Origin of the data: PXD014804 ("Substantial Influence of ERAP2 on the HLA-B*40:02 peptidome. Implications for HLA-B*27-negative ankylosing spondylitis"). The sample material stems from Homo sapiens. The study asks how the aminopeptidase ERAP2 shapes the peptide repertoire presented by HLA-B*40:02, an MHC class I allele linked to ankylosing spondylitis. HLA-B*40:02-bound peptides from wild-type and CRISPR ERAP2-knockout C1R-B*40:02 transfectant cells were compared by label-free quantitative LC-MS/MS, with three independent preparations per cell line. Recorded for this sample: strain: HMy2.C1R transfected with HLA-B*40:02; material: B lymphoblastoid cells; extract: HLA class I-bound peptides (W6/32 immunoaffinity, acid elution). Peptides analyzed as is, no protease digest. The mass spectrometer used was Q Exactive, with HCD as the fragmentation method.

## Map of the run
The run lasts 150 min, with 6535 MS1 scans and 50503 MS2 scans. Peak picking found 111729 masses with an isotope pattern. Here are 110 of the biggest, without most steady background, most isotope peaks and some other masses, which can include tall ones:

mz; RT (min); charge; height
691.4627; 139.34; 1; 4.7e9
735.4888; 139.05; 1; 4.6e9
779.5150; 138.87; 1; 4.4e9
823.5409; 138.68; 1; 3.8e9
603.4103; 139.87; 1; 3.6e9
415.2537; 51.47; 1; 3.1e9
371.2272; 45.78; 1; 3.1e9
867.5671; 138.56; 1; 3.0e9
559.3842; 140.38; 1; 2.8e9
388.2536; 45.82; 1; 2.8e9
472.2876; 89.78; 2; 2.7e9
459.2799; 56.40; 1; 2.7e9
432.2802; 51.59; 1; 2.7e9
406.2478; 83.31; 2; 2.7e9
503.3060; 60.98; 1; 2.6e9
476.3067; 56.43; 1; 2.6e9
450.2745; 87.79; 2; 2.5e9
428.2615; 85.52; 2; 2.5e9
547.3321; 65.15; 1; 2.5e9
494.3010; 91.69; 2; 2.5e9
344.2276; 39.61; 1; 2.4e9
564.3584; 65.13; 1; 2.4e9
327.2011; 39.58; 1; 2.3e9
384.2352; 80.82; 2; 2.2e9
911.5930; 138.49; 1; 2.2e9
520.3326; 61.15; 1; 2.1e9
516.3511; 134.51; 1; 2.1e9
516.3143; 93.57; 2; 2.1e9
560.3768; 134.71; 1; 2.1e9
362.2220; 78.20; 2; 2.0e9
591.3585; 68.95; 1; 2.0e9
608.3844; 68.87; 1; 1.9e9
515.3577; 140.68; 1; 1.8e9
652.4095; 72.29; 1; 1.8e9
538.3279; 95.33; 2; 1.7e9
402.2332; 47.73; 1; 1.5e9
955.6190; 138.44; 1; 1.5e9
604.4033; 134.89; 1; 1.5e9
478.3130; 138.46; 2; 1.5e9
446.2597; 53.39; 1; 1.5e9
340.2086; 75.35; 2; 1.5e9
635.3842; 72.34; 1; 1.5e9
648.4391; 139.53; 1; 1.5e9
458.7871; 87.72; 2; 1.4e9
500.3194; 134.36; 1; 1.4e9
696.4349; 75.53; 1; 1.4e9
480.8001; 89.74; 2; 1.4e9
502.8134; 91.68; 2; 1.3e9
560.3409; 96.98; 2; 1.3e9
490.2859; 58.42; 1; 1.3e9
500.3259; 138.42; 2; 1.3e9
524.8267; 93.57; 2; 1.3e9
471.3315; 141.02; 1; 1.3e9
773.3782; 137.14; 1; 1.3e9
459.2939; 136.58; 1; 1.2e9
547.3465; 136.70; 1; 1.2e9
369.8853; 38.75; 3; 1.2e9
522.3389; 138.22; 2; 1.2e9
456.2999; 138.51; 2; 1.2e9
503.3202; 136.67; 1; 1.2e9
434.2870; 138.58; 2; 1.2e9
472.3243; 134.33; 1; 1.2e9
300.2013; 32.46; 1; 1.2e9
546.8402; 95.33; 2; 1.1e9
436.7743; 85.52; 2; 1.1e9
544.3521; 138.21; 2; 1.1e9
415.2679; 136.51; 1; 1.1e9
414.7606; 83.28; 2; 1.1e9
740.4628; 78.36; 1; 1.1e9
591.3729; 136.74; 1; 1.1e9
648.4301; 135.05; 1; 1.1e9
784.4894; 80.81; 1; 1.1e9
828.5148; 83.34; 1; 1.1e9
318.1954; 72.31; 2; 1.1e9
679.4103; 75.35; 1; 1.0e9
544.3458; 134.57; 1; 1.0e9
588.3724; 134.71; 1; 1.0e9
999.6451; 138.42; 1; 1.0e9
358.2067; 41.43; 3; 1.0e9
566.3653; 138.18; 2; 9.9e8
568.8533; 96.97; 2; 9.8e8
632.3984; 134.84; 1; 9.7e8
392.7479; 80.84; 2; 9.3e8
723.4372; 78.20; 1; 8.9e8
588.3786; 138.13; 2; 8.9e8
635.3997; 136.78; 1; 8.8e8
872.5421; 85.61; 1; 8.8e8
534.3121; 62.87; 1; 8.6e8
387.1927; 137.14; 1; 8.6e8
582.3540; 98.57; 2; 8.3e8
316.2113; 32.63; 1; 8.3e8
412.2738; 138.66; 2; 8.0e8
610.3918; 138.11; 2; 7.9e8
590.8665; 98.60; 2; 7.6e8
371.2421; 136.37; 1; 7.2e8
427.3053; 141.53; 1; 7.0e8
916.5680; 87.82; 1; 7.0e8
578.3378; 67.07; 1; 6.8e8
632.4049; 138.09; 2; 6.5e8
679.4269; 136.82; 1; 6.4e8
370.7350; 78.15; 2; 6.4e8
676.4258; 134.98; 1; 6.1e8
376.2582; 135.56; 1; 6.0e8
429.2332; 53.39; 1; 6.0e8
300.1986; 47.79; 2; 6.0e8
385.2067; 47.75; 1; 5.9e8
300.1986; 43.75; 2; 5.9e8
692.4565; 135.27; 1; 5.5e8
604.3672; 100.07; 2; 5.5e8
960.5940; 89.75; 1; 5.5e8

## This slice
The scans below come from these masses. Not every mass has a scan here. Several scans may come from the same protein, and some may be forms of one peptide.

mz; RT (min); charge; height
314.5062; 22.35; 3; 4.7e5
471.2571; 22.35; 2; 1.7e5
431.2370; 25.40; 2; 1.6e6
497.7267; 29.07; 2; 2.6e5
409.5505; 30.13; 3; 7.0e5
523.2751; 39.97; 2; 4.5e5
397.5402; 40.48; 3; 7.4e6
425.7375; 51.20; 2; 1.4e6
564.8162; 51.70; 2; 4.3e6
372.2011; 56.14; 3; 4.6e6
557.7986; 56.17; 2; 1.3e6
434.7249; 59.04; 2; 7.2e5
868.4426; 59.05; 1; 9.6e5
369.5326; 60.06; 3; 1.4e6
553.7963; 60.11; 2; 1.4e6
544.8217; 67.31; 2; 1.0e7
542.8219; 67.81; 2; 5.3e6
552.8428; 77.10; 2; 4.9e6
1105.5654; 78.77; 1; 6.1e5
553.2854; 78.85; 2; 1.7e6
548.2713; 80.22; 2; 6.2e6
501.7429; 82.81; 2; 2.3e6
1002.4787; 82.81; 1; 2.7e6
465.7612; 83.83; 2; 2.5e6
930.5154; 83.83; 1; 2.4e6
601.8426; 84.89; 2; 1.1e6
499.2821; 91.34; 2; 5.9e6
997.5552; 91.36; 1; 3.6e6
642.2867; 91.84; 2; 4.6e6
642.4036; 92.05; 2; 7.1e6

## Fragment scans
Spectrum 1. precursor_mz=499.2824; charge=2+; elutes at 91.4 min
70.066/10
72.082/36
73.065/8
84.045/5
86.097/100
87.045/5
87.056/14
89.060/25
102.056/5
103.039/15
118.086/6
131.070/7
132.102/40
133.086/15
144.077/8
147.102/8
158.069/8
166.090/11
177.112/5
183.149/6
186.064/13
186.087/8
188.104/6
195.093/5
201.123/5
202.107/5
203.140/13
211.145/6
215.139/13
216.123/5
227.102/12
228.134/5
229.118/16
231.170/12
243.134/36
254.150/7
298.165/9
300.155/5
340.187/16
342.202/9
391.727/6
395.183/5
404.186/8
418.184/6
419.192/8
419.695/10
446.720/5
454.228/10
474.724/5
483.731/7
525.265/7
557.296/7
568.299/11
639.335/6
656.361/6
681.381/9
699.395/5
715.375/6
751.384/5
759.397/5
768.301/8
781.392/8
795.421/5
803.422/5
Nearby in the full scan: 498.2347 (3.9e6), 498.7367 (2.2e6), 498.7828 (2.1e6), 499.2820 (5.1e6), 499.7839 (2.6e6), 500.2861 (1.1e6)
Best match: LEVPEINAL (0.98)
Protein: THO complex subunit 6 (THOC6, Q86W42)
Fragment assignments:
mz,ion
132.10,y1 +L
203.14,y2 +A
656.36,y6
243.13,b2 +LE
342.20,b3 +V
568.30,b5 +PE
681.38,b6 +I
795.42,b7 +N
300.16,y3-NH3
639.34,y6-NH3
215.14,a2
186.09,int(NA)
201.12,int(EV-CO)
227.10,int(PE)
228.13,int(IN)
229.12,int(EV)
340.19,int(PEI)
454.23,int(PEIN)
525.27,int(PEINA)
70.07,imm. P
72.08,imm. V
84.05,imm. E-H2O
86.10,imm. L/I
87.06,imm. N
102.06,imm. E

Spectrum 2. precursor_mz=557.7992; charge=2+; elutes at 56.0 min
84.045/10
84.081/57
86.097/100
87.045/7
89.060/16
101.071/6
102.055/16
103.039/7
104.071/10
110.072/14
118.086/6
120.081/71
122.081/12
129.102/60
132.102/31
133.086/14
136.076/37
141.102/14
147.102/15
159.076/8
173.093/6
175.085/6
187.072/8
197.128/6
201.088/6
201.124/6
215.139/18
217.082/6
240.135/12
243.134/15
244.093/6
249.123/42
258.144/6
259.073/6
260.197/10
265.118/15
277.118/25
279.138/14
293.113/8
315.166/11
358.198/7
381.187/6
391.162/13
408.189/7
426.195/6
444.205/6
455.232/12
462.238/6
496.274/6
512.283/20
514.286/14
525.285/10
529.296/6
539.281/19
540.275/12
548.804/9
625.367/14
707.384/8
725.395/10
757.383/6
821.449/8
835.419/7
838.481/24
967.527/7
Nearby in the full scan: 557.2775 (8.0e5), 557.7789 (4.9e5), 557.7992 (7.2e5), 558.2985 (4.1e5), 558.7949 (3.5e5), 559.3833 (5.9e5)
Best match: FENVIHDKL (0.99)
Protein: Nuclear autoantigen Sp-100 (SP100, P23497)
Fragment assignments:
mz,ion
132.10,y1 +L
260.20,y2 +K
512.28,y4 +HD
625.37,y5 +I
838.48,y7 +NV
967.53,y8 +E
277.12,b2 +FE
391.16,b3 +N
358.20,y3-NH3
821.45,y7-NH3
249.12,a2
381.19,int(HDK)
84.05,imm. E-H2O
84.08,imm. K-NH3
86.10,imm. L/I
102.06,imm. E
110.07,imm. H
120.08,imm. F

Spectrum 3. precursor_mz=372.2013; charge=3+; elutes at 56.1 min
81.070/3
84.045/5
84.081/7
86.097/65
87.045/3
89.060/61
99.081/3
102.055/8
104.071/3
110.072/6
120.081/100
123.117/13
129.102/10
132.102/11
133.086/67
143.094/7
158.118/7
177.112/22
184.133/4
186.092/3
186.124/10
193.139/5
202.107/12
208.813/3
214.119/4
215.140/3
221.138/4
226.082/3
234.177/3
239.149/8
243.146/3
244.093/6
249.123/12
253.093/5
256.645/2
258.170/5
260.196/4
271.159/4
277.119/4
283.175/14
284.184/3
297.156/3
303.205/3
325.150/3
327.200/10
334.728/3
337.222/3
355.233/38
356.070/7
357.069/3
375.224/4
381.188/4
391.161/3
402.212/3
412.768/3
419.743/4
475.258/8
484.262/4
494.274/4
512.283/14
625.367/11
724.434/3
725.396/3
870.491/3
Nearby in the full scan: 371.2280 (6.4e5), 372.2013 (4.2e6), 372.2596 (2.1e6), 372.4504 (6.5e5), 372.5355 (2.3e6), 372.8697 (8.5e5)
The same neutral mass as scan 2, in a different charge state and at about the same time. The peaks in common include that scan's b2, b3, y1, y2, y4 and y5.
Best match: FENVIHDKL (0.99)
Protein: Nuclear autoantigen Sp-100 (SP100, P23497)
Fragment assignments:
mz,ion
132.10,y1 +L
260.20,y2 +K
375.22,y3 +D
512.28,y4 +H
256.65,y4²⁺
625.37,y5 +I
724.43,y6 +V
419.74,y7²⁺ +N
484.26,y8²⁺ +E
277.12,b2 +FE
391.16,b3 +N
494.27,y4-H2O
475.26,y8-H2O²⁺
249.12,a2
327.20,int(NVI)
381.19,int(HDK)
84.05,imm. E-H2O
84.08,imm. K-NH3
86.10,imm. L/I
102.06,imm. E
110.07,imm. H
120.08,imm. F

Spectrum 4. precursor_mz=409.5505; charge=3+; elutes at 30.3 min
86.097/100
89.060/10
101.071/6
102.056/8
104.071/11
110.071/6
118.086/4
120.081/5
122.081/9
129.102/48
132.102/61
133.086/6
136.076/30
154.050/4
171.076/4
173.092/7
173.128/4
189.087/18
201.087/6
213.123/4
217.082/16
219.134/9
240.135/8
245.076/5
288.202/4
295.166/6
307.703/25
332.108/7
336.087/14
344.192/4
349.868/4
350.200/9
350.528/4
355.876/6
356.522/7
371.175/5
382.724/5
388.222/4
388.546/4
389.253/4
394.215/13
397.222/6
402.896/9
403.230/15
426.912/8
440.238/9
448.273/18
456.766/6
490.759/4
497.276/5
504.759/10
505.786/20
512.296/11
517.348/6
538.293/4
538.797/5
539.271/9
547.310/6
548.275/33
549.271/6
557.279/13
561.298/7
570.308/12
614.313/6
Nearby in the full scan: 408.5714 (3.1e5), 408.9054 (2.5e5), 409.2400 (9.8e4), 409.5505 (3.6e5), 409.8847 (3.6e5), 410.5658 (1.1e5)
Best match: SEDKRKTYSL (0.99)
Protein: 1-phosphatidylinositol 3-phosphate 5-kinase (PIKFYVE, Q9Y2I7)
Fragment assignments:
mz,ion
132.10,y1 +L
219.13,y2 +S
448.27,y7²⁺
505.79,y8²⁺ +D
570.31,y9²⁺ +E
217.08,b2 +SE
332.11,b3 +D
504.76,b8²⁺
548.28,b9²⁺ +S
497.28,y8-NH3²⁺
561.30,y9-H2O²⁺
539.27,b9-H2O²⁺
189.09,a2
245.08,int(ED)
86.10,imm. L/I
102.06,imm. E
136.08,imm. Y

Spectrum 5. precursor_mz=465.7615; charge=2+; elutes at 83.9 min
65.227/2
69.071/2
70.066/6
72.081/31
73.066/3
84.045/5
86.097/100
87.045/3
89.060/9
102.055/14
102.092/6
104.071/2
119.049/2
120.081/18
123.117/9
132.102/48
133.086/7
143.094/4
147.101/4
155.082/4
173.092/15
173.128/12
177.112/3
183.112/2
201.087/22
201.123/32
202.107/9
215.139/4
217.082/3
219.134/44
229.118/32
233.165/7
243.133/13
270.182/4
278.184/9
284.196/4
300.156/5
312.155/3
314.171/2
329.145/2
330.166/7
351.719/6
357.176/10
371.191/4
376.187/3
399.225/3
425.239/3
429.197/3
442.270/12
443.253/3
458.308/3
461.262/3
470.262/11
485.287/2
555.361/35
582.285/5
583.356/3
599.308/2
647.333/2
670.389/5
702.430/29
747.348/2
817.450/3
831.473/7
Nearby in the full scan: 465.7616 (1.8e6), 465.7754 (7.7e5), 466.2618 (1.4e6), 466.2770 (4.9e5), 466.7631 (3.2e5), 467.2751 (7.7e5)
Best match: AEVGIIESI (0.98)
Protein: Structural maintenance of chromosomes protein 6 (SMC6, Q96SB8)
Fragment assignments:
mz,ion
132.10,y1 +I
219.13,y2 +S
461.26,y4 +IE
201.09,b2 +AE
300.16,b3 +V
357.18,b4 +G
470.26,b5 +I
201.12,y2-H2O
330.17,y3-H2O
443.25,y4-H2O
173.09,a2
442.27,a5
215.14,int(IE-CO)
217.08,int(ES)
229.12,int(EV)
243.13,int(IE)
270.18,int(VGI)
284.20,int(GII)
399.23,int(EVGI)
72.08,imm. V
84.05,imm. E-H2O
86.10,imm. L/I
102.06,imm. E

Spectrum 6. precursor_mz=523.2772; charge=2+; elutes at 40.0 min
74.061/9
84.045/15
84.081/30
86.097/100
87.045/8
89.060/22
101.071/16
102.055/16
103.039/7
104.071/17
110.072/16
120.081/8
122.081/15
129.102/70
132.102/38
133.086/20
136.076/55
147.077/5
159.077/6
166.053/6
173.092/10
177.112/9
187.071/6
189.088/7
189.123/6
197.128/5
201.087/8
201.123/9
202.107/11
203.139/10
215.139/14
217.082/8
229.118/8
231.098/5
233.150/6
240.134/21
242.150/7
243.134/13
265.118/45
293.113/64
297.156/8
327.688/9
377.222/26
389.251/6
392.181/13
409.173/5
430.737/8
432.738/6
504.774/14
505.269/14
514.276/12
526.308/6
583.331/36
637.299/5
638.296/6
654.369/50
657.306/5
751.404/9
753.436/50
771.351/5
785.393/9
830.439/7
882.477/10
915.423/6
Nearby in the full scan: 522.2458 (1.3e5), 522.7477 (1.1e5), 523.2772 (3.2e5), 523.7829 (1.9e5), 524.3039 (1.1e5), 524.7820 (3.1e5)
Best match: YEVAGHLRT (0.99)
Protein: Nuclear pore membrane glycoprotein 210 (NUP210, Q8TEM1)
Fragment assignments:
mz,ion
389.25,y3 +LRT
526.31,y4 +H
583.33,y5 +G
654.37,y6 +A
327.69,y6²⁺
753.44,y7 +V
377.22,y7²⁺
882.48,y8 +E
293.11,b2 +YE
392.18,b3 +V
102.06,y1-H2O
432.74,y8-H2O²⁺
265.12,a2
201.12,int(EV-CO)
229.12,int(EV)
74.06,imm. T
84.05,imm. E-H2O
86.10,imm. L/I
110.07,imm. H
136.08,imm. Y

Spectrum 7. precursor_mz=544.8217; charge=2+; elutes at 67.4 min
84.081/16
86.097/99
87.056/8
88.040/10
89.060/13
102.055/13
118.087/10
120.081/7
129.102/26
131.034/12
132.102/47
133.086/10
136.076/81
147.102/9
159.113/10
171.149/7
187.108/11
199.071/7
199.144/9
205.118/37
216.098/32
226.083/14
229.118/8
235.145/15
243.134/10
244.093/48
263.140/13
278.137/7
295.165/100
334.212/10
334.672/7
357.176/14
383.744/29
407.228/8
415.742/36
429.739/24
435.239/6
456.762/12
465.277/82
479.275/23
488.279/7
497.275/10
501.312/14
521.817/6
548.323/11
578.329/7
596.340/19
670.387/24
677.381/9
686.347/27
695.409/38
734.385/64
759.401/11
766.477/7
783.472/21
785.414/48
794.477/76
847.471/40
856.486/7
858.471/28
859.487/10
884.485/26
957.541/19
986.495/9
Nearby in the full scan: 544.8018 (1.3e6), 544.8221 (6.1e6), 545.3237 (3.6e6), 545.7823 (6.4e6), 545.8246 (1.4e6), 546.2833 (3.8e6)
Best match: (pyro)-QEKKVVVYL (0.99)
Protein: Dipeptidyl peptidase 1 (CTSC, P53634)
Fragment assignments:
mz,ion
132.10,y1 +L
295.17,y2 +Y
497.28,b4
596.34,b5 +V
695.41,b6 +V
794.48,b7 +V
957.54,b8 +Y
479.28,b8²⁺
578.33,b5-H2O
766.48,a7
84.08,imm. K-NH3
86.10,imm. L/I
102.06,imm. E
136.08,imm. Y
Another precursor seems to contribute: NEIGELIRM(ox), 2+, precursor 545.78. Ions: b2 244.09, b3 357.18, y3 435.24, y4 548.32, y6 734.39, y7 847.47

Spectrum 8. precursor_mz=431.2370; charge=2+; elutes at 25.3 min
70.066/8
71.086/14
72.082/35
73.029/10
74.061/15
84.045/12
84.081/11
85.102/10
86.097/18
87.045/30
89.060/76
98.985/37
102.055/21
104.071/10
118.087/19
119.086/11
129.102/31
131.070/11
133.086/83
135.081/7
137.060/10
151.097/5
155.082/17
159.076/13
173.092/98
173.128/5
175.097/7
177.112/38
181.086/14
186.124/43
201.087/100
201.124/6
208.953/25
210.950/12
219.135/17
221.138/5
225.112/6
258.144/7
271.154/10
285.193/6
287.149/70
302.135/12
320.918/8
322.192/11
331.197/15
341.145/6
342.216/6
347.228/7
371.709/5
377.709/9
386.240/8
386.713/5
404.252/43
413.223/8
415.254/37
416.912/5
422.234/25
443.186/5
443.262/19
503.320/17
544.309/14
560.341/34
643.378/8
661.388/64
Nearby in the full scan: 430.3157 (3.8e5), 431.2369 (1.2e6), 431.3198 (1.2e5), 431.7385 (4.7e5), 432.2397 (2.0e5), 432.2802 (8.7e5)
Best match: AETGVGKTV (0.99)
Protein: Elongin-A (ELOA, Q14241)
Fragment assignments:
mz,ion
118.09,y1 +V
219.14,y2 +T
347.23,y3 +K
404.25,y4 +G
503.32,y5 +V
560.34,y6 +G
661.39,y7 +T
331.20,y7²⁺
201.09,b2 +AE
302.14,b3 +T
201.12,y2-H2O
386.24,y4-H2O
643.38,y7-H2O
322.19,y7-H2O²⁺
386.71,y8-H2O²⁺
341.15,b4-H2O
173.09,a2
422.23,prec-H2O²⁺
258.14,int(TGV)
285.19,int(VGK)
342.22,int(GVGK)
72.08,imm. V
74.06,imm. T
84.05,imm. E-H2O
84.08,imm. K-NH3
102.06,imm. E

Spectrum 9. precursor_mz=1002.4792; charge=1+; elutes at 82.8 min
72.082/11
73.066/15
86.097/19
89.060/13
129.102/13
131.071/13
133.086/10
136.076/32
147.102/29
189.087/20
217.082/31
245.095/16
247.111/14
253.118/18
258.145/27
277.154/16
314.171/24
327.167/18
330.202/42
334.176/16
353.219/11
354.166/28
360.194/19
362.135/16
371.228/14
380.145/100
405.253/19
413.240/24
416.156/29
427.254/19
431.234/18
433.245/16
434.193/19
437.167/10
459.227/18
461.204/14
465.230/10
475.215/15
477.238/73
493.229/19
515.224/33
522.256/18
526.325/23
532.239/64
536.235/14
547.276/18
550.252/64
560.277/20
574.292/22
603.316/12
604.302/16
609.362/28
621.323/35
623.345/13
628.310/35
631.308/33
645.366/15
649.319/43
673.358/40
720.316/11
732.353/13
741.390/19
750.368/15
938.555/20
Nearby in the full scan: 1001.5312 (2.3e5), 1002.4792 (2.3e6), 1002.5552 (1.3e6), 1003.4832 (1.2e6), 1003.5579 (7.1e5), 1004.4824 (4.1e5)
Best match: SEYLGVTSF (0.99)
Protein: PHD finger protein 10 (PHF10, Q8WUB8)
Fragment assignments:
mz,ion
253.12,y2 +SF
354.17,y3 +T
623.35,y6 +LGV
217.08,b2 +SE
380.15,b3 +Y
493.23,b4 +L
550.25,b5 +G
649.32,b6 +V
750.37,b7 +T
475.22,b4-H2O
532.24,b5-H2O
631.31,b6-H2O
732.35,b7-H2O
189.09,a2
522.26,a5
621.32,a6
258.15,int(GVT)
334.18,int(YLG)
371.23,int(LGVT)
433.25,int(YLGV)
72.08,imm. V
86.10,imm. L/I
136.08,imm. Y
Another precursor seems to contribute: LEALVM(ox)PTL, 1+, precursor 1002.55. Ions: b3 314.17, y3 330.20, b4 427.25, y4 477.24, b5 526.33, b6 673.36

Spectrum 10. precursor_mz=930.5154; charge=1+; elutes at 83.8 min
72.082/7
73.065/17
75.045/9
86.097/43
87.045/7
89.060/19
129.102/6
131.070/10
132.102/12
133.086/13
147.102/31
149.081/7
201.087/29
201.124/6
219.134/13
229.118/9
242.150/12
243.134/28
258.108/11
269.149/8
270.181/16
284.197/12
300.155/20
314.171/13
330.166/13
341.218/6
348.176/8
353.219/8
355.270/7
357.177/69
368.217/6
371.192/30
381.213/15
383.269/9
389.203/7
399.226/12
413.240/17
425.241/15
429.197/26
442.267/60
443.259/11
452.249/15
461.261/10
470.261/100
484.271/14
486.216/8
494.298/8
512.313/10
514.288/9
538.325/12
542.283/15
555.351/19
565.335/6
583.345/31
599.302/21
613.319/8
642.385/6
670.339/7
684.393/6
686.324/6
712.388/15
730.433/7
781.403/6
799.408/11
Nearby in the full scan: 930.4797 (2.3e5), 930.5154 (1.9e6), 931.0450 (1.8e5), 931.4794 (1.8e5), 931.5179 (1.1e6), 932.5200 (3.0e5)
Same neutral mass as scan 5, at another charge and at about the same time. The peaks in common include that scan's b2, b3, b4, b5, y1, y2 and y4.
Best match: AEVGIIESI (0.98)
Protein: Structural maintenance of chromosomes protein 6 (SMC6, Q96SB8)
Fragment assignments:
mz,ion
132.10,y1 +I
219.13,y2 +S
348.18,y3 +E
461.26,y4 +I
730.43,y7 +VGI
201.09,b2 +AE
300.16,b3 +V
357.18,b4 +G
470.26,b5 +I
583.35,b6 +I
712.39,b7 +E
201.12,y2-H2O
330.17,y3-H2O
452.25,b5-H2O
565.34,b6-H2O
781.40,b8-H2O
442.27,a5
555.35,a6
684.39,a7
229.12,int(EV)
243.13,int(IE)
270.18,int(VGI)
284.20,int(GII)
399.23,int(EVGI)
413.24,int(GIIE)
72.08,imm. V
86.10,imm. L/I

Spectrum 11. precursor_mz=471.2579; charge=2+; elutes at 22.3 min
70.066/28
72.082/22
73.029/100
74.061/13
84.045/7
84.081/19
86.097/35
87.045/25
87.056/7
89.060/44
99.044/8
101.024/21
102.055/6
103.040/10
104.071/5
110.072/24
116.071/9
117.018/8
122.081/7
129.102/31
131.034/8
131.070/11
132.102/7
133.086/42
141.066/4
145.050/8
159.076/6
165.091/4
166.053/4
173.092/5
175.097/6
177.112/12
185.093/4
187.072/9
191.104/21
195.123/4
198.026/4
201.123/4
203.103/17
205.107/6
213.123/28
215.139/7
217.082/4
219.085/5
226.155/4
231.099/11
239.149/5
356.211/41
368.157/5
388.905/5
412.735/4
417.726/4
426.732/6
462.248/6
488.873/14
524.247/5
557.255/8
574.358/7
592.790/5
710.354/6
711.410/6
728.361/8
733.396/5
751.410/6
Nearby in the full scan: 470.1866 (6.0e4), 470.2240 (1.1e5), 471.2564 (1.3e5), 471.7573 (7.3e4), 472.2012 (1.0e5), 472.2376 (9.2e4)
Best match: TEHGVKVTA (0.99)
Protein: Multifunctional protein CAD (CAD, P27708)
Fragment assignments:
mz,ion
191.10,y2 +TA
574.36,y6
711.41,y7 +H
356.21,y7²⁺
231.10,b2 +TE
368.16,b3 +H
524.25,b5 +GV
751.41,b7 +KV
426.73,b8²⁺ +T
173.09,y2-H2O
201.12,y4-NH3²⁺
733.40,b7-H2O
417.73,b8-H2O²⁺
74.06,a1
203.10,a2
462.25,prec-H2O²⁺
72.08,imm. V
84.05,imm. E-H2O
84.08,imm. K-NH3
102.06,imm. E
110.07,imm. H

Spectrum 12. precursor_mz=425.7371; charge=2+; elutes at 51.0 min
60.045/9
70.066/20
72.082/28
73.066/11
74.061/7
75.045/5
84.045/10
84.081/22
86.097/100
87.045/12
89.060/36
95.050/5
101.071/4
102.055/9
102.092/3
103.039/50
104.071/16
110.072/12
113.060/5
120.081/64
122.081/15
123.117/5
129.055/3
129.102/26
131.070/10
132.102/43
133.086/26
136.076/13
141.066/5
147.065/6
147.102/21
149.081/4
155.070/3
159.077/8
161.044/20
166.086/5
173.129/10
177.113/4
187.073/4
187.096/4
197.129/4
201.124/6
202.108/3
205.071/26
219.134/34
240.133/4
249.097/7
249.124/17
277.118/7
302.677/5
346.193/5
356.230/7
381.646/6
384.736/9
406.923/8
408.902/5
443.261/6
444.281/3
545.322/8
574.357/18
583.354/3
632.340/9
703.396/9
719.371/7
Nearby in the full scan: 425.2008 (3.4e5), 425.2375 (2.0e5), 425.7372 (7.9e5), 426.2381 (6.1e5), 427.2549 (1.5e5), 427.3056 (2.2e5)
Best match: FEKAGVSI (0.50) or something else (0.50)
Protein: Oxygen-dependent coproporphyrinogen-III oxidase, mitochondrial (CPOX, P36551), if the peptide is right
Fragment assignments:
mz,ion
132.10,y1 +I
219.13,y2 +S
574.36,y6
703.40,y7 +E
277.12,b2 +FE
632.34,b6
719.37,b7 +S
201.12,y2-H2O
249.12,a2
356.23,int(KAGV)
60.05,imm. S
72.08,imm. V
84.05,imm. E-H2O
84.08,imm. K-NH3
86.10,imm. L/I
102.06,imm. E
120.08,imm. F

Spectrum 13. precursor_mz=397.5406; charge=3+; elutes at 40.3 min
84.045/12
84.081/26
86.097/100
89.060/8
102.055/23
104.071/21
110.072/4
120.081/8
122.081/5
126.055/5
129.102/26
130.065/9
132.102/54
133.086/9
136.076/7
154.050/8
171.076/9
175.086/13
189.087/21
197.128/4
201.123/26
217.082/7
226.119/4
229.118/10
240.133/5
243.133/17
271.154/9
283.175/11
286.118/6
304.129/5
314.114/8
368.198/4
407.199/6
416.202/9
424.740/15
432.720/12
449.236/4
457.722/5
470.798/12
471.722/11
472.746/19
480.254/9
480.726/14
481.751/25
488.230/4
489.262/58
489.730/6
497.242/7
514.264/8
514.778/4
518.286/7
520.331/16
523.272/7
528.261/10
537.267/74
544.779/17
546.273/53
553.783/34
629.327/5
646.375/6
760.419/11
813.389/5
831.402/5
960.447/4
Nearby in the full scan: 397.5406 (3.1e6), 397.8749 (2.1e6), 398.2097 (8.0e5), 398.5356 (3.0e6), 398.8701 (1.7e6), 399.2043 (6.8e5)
Best match: VELM(ox)VNEEVI (0.85) or something else (0.15)
Protein: UPF0728 protein C10orf53 (C10orf53, Q8N6V4)
Fragment assignments:
mz,ion
132.10,y1 +I
489.26,y4 +EEV
229.12,b2 +VE
831.40,b7
960.45,b8 +E
813.39,b7-H2O
201.12,a2
84.05,imm. E-H2O
86.10,imm. L/I
102.06,imm. E

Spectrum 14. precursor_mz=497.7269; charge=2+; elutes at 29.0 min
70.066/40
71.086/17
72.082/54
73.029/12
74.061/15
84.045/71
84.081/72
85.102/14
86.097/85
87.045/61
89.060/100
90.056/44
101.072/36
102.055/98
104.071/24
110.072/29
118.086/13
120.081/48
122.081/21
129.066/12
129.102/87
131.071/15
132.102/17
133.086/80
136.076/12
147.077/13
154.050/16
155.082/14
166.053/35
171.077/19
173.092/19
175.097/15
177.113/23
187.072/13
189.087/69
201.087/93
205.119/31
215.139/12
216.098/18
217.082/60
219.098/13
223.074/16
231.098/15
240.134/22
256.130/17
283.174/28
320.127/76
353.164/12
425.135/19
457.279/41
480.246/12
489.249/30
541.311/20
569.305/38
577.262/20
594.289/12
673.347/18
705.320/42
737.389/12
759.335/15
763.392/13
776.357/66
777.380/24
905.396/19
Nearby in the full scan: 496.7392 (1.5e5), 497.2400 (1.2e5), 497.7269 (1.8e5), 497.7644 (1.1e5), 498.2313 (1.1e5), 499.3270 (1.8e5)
Best match: KEFGDQAEA (0.98)
Protein: Condensin complex subunit 3 (NCAPG, Q9BPX3)
Fragment assignments:
mz,ion
90.06,y1 +A
219.10,y2 +E
577.26,b5
705.32,b6 +Q
353.16,b6²⁺
776.36,b7 +A
905.40,b8 +E
201.09,y2-H2O
240.13,b2-H2O
759.34,b7-NH3
84.05,imm. E-H2O
84.08,imm. K-NH3
101.07,imm. Q
102.06,imm. E
120.08,imm. F

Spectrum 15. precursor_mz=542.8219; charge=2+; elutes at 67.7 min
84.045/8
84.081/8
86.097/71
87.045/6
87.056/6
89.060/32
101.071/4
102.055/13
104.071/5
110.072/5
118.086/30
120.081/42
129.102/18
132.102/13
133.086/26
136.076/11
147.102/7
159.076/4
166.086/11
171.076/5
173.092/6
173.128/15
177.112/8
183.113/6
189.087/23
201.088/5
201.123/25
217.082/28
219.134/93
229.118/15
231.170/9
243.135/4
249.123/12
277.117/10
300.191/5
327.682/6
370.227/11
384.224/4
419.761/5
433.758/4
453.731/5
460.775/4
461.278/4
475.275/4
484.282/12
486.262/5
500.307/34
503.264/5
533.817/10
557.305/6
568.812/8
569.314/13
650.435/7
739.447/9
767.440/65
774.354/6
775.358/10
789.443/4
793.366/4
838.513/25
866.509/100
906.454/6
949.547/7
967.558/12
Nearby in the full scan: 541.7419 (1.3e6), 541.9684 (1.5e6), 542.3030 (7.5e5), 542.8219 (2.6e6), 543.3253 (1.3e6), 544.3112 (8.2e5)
Best match: SEIRAPIVTV (0.99)
Protein: Condensin complex subunit 3 (NCAPG, Q9BPX3)
Fragment assignments:
mz,ion
118.09,y1 +V
219.13,y2 +T
217.08,b2 +SE
486.26,b4 +IR
557.31,b5 +A
327.68,b6²⁺ +P
767.44,b7 +I
384.22,b7²⁺
866.51,b8 +V
433.76,b8²⁺
967.56,b9 +T
484.28,b9²⁺
201.12,y2-H2O
300.19,y3-H2O
949.55,b9-H2O
475.28,b9-H2O²⁺
189.09,a2
739.45,a7
838.51,a8
533.82,prec-H2O²⁺
243.14,int(EI)
84.05,imm. E-H2O
86.10,imm. L/I
102.06,imm. E

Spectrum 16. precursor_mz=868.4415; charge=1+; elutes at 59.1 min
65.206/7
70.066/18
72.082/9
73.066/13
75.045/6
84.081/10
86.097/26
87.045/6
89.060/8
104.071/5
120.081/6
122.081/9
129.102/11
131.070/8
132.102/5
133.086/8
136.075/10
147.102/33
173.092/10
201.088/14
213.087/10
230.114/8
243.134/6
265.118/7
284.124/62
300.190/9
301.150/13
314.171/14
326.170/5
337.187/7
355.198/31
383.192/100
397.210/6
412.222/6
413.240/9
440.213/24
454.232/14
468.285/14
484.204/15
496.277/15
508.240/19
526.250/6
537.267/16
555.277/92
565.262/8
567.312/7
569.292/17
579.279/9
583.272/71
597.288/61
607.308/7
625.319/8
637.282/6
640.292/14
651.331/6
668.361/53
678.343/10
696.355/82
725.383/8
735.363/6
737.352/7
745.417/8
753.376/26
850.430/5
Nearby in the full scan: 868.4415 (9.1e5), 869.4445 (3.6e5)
Best match: AELPDAVGP (0.99)
Protein: KH domain-containing RNA-binding protein QKI (QKI, Q96PU8)
Fragment assignments:
mz,ion
173.09,y2 +GP
555.28,y6
668.36,y7 +L
201.09,b2 +AE
314.17,b3 +L
526.25,b5 +PD
597.29,b6 +A
696.36,b7 +V
753.38,b8 +G
440.21,y5-H2O
537.27,y6-H2O
508.24,b5-H2O
579.28,b6-H2O
678.34,b7-H2O
735.36,b8-H2O
569.29,a6
725.38,a8
850.43,prec-H2O
213.09,int(PD)
243.13,int(EL)
284.12,int(PDA)
326.17,int(LPD)
383.19,int(PDAV)
397.21,int(LPDA)
70.07,imm. P
72.08,imm. V
86.10,imm. L/I

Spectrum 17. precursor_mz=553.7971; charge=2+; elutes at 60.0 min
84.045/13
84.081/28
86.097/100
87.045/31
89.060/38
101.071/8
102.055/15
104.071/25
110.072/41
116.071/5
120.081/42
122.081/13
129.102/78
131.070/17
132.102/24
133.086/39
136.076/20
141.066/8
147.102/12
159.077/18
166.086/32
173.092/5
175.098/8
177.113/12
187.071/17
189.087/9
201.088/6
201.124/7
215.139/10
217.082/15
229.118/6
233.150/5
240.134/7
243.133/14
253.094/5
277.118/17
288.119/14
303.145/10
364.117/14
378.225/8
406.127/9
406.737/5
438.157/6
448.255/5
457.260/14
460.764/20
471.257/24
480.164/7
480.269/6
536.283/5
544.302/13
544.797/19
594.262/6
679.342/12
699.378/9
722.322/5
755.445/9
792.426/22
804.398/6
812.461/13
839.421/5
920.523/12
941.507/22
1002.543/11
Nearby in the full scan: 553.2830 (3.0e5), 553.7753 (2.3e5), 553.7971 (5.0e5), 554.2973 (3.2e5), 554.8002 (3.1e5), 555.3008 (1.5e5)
Best match: GEKIRDLEF (0.99)
Protein: Liprin-beta-1 (PPFIBP1, Q86W92)
Fragment assignments:
mz,ion
166.09,y1 +F
679.34,y5
792.43,y6 +I
920.52,y7 +K
460.76,y7²⁺
187.07,b2 +GE
699.38,b6
812.46,b7 +L
406.74,b7²⁺
941.51,b8 +E
471.26,b8²⁺
277.12,y2-H2O
159.08,a2
84.05,imm. E-H2O
84.08,imm. K-NH3
86.10,imm. L/I
102.06,imm. E
120.08,imm. F

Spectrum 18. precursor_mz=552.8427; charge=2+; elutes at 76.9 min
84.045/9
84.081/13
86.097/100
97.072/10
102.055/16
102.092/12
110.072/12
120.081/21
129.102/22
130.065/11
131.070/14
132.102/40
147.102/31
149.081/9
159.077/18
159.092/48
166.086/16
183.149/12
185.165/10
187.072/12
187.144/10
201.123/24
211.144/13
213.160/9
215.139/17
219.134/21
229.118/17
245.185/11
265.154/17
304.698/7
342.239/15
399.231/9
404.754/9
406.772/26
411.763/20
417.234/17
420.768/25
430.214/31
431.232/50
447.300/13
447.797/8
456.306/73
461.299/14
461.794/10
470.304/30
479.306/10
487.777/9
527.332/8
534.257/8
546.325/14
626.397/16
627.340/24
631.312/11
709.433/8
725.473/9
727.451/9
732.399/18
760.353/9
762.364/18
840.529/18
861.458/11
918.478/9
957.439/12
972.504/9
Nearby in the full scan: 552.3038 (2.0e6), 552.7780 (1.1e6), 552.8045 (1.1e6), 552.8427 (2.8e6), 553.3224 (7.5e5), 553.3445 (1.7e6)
Best match: REIKVTLVF (0.99)
Protein: Cyclin-dependent kinase 4 (CDK4, P11802)
Fragment assignments:
mz,ion
166.09,y1 +F
265.15,y2 +V
399.23,b3 +REI
527.33,b4 +K
626.40,b5 +V
727.45,b6 +T
840.53,b7 +L
420.77,b7²⁺
470.30,b8²⁺ +V
304.70,b5-H2O²⁺
709.43,b6-H2O
411.76,b7-H2O²⁺
461.30,b8-H2O²⁺
461.79,b8-NH3²⁺
84.05,imm. E-H2O
84.08,imm. K-NH3
86.10,imm. L/I
102.06,imm. E
120.08,imm. F

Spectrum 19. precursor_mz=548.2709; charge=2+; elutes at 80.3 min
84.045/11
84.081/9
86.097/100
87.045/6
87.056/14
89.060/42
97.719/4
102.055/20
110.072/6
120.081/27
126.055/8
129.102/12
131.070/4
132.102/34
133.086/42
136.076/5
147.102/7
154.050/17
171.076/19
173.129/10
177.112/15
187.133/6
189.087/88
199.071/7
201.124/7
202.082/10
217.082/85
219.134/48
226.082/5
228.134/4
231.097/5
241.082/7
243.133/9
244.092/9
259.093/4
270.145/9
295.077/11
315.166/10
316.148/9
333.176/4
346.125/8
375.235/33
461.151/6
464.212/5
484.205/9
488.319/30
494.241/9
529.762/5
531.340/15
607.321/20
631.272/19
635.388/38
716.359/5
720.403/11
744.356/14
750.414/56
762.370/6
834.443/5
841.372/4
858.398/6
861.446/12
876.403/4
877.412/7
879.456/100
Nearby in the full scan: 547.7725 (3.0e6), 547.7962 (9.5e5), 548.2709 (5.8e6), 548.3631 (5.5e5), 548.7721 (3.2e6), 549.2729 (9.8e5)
Best match: SEEDFIRSL (0.99)
Protein: 1-phosphatidylinositol 3-phosphate 5-kinase (PIKFYVE, Q9Y2I7)
Fragment assignments:
mz,ion
132.10,y1 +L
219.13,y2 +S
375.24,y3 +R
488.32,y4 +I
635.39,y5 +F
750.41,y6 +D
879.46,y7 +E
217.08,b2 +SE
346.13,b3 +E
461.15,b4 +D
877.41,b7 +FIR
201.12,y2-H2O
861.45,y7-H2O
199.07,b2-H2O
189.09,a2
231.10,int(EE-CO)
241.08,int(EE-H2O)
259.09,int(EE)
84.05,imm. E-H2O
86.10,imm. L/I
102.06,imm. E
120.08,imm. F

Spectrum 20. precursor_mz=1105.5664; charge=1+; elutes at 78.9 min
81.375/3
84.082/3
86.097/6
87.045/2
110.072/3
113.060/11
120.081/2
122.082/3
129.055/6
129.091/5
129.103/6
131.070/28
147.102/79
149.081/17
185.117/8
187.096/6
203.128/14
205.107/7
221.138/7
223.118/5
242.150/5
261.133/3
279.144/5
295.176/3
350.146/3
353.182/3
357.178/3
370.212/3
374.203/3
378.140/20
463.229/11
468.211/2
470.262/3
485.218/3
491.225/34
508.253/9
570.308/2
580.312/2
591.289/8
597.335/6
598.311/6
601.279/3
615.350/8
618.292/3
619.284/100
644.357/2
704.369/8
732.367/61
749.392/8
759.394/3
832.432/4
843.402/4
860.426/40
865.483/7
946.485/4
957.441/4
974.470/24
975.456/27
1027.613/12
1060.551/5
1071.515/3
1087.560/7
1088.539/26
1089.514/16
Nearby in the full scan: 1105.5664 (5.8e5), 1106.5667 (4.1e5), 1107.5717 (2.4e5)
Best match: (pyro)-QEHLQLQNL (0.99)
Protein: Clathrin heavy chain 1 (CLTC, Q00610)
Fragment assignments:
mz,ion
374.20,y3 +QNL
615.35,y5 +QL
865.48,y7 +HL
378.14,b3 +(pyro)-QEH
491.23,b4 +L
619.28,b5 +Q
732.37,b6 +L
860.43,b7 +Q
974.47,b8 +N
470.26,y4-NH3
843.40,b7-NH3
957.44,b8-NH3
350.15,a3
463.23,a4
591.29,a5
704.37,a6
832.43,a7
1087.56,prec-H2O
1088.54,prec-NH3
242.15,int(LQ)
508.25,int(EHLQ)
86.10,imm. L/I
110.07,imm. H

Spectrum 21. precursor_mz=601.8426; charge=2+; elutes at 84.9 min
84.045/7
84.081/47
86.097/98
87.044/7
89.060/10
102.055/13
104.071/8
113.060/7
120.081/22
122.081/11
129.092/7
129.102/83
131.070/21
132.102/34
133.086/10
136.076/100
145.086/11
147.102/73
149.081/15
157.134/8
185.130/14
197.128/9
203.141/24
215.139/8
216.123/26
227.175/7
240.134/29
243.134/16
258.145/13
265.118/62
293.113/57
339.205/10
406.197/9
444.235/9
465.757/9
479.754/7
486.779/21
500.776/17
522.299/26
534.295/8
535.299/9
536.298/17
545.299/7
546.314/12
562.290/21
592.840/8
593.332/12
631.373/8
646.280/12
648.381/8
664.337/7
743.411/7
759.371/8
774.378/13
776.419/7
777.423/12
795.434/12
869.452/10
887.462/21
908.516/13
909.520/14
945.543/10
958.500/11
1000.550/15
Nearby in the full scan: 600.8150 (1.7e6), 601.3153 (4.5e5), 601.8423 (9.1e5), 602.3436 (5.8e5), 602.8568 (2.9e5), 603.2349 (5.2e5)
Best match: KESWDKILAL (0.99)
Protein: DNA primase small subunit (PRIM1, P49642)
Fragment assignments:
mz,ion
132.10,y1 +L
203.14,y2 +A
945.54,y8
258.15,b2 +KE
646.28,b5 +SWD
774.38,b6 +K
887.46,b7 +I
444.24,b7²⁺
1000.55,b8 +L
500.78,b8²⁺
536.30,b9²⁺ +A
185.13,y2-H2O
240.13,b2-H2O
869.45,b7-H2O
592.84,prec-H2O²⁺
593.33,prec-NH3²⁺
84.05,imm. E-H2O
84.08,imm. K-NH3
86.10,imm. L/I
102.06,imm. E

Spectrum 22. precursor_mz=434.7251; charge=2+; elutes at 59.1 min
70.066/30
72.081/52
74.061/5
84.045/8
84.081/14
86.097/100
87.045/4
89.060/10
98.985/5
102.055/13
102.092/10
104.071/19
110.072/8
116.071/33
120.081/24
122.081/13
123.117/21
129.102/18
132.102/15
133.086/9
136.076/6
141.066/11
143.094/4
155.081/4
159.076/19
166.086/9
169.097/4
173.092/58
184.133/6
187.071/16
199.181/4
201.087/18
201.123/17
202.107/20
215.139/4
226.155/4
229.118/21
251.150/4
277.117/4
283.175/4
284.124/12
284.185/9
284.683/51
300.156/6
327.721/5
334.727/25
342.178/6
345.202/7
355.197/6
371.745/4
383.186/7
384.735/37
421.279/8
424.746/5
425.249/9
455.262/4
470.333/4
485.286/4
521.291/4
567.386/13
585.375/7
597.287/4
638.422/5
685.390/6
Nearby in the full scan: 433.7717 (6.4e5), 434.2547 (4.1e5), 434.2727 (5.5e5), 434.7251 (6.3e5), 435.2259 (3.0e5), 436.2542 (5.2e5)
Same neutral mass as scan 16, in a different charge state and at about the same time. Shared peaks include that scan's b2, b6 and y2.
Best match: AELPDAVGP (0.85) or SALPPTEGP (0.05)
Protein: KH domain-containing RNA-binding protein QKI (QKI, Q96PU8)
Fragment assignments (first sequence):
mz,ion
116.07,y1 +P
173.09,y2 +G
201.09,b2 +AE
597.29,b6
155.08,y2-H2O
284.12,int(PDA)
70.07,imm. P
72.08,imm. V
84.05,imm. E-H2O
86.10,imm. L/I
102.06,imm. E

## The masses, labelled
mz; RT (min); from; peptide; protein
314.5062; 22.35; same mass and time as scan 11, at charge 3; TEHGVKVTA; CAD
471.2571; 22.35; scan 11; TEHGVKVTA; CAD
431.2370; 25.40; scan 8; AETGVGKTV; ELOA
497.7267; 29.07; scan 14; KEFGDQAEA; NCAPG
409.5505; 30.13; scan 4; SEDKRKTYSL; PIKFYVE
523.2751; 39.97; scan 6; YEVAGHLRT; NUP210
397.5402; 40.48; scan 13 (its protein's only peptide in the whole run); VELM(ox)VNEEVI; C10orf53 (rests on one peptide)
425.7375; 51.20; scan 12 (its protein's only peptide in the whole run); FEKAGVSI (only a guess); CPOX, if the peptide is right (rests on one peptide)
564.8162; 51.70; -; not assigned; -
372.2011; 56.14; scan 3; FENVIHDKL; SP100
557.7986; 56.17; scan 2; FENVIHDKL; SP100
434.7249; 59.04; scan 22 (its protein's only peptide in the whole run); AELPDAVGP; QKI (rests on one peptide)
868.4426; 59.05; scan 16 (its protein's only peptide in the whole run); AELPDAVGP; QKI (rests on one peptide)
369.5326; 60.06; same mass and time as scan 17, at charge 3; GEKIRDLEF; PPFIBP1
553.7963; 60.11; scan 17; GEKIRDLEF; PPFIBP1
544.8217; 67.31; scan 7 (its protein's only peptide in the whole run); (pyro)-QEKKVVVYL; CTSC (rests on one peptide)
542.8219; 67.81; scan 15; SEIRAPIVTV; NCAPG
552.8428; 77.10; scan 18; REIKVTLVF; CDK4
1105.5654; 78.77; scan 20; (pyro)-QEHLQLQNL; CLTC
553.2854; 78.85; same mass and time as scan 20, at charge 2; (pyro)-QEHLQLQNL; CLTC
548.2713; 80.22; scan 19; SEEDFIRSL; PIKFYVE
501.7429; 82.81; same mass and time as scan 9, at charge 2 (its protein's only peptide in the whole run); SEYLGVTSF; PHF10 (rests on one peptide)
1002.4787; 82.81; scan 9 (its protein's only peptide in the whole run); SEYLGVTSF; PHF10 (rests on one peptide)
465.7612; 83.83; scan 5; AEVGIIESI; SMC6
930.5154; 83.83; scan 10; AEVGIIESI; SMC6
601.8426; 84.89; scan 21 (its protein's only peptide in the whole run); KESWDKILAL; PRIM1 (rests on one peptide)
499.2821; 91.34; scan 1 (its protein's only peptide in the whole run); LEVPEINAL; THOC6 (rests on one peptide)
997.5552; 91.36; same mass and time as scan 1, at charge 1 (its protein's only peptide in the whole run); LEVPEINAL; THOC6 (rests on one peptide)
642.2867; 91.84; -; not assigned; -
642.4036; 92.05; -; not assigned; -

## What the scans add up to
- Scans 4 and 19: 2 peptides of 1-phosphatidylinositol 3-phosphate 5-kinase (PIKFYVE, Q9Y2I7). These scans cover residues 1034-1043 and 1841-1849 of its 2098 residues.
- Scans 14 and 15: 2 peptides of Condensin complex subunit 3 (NCAPG, Q9BPX3). These scans cover residues 467-476 and 899-907 of its 1015 residues.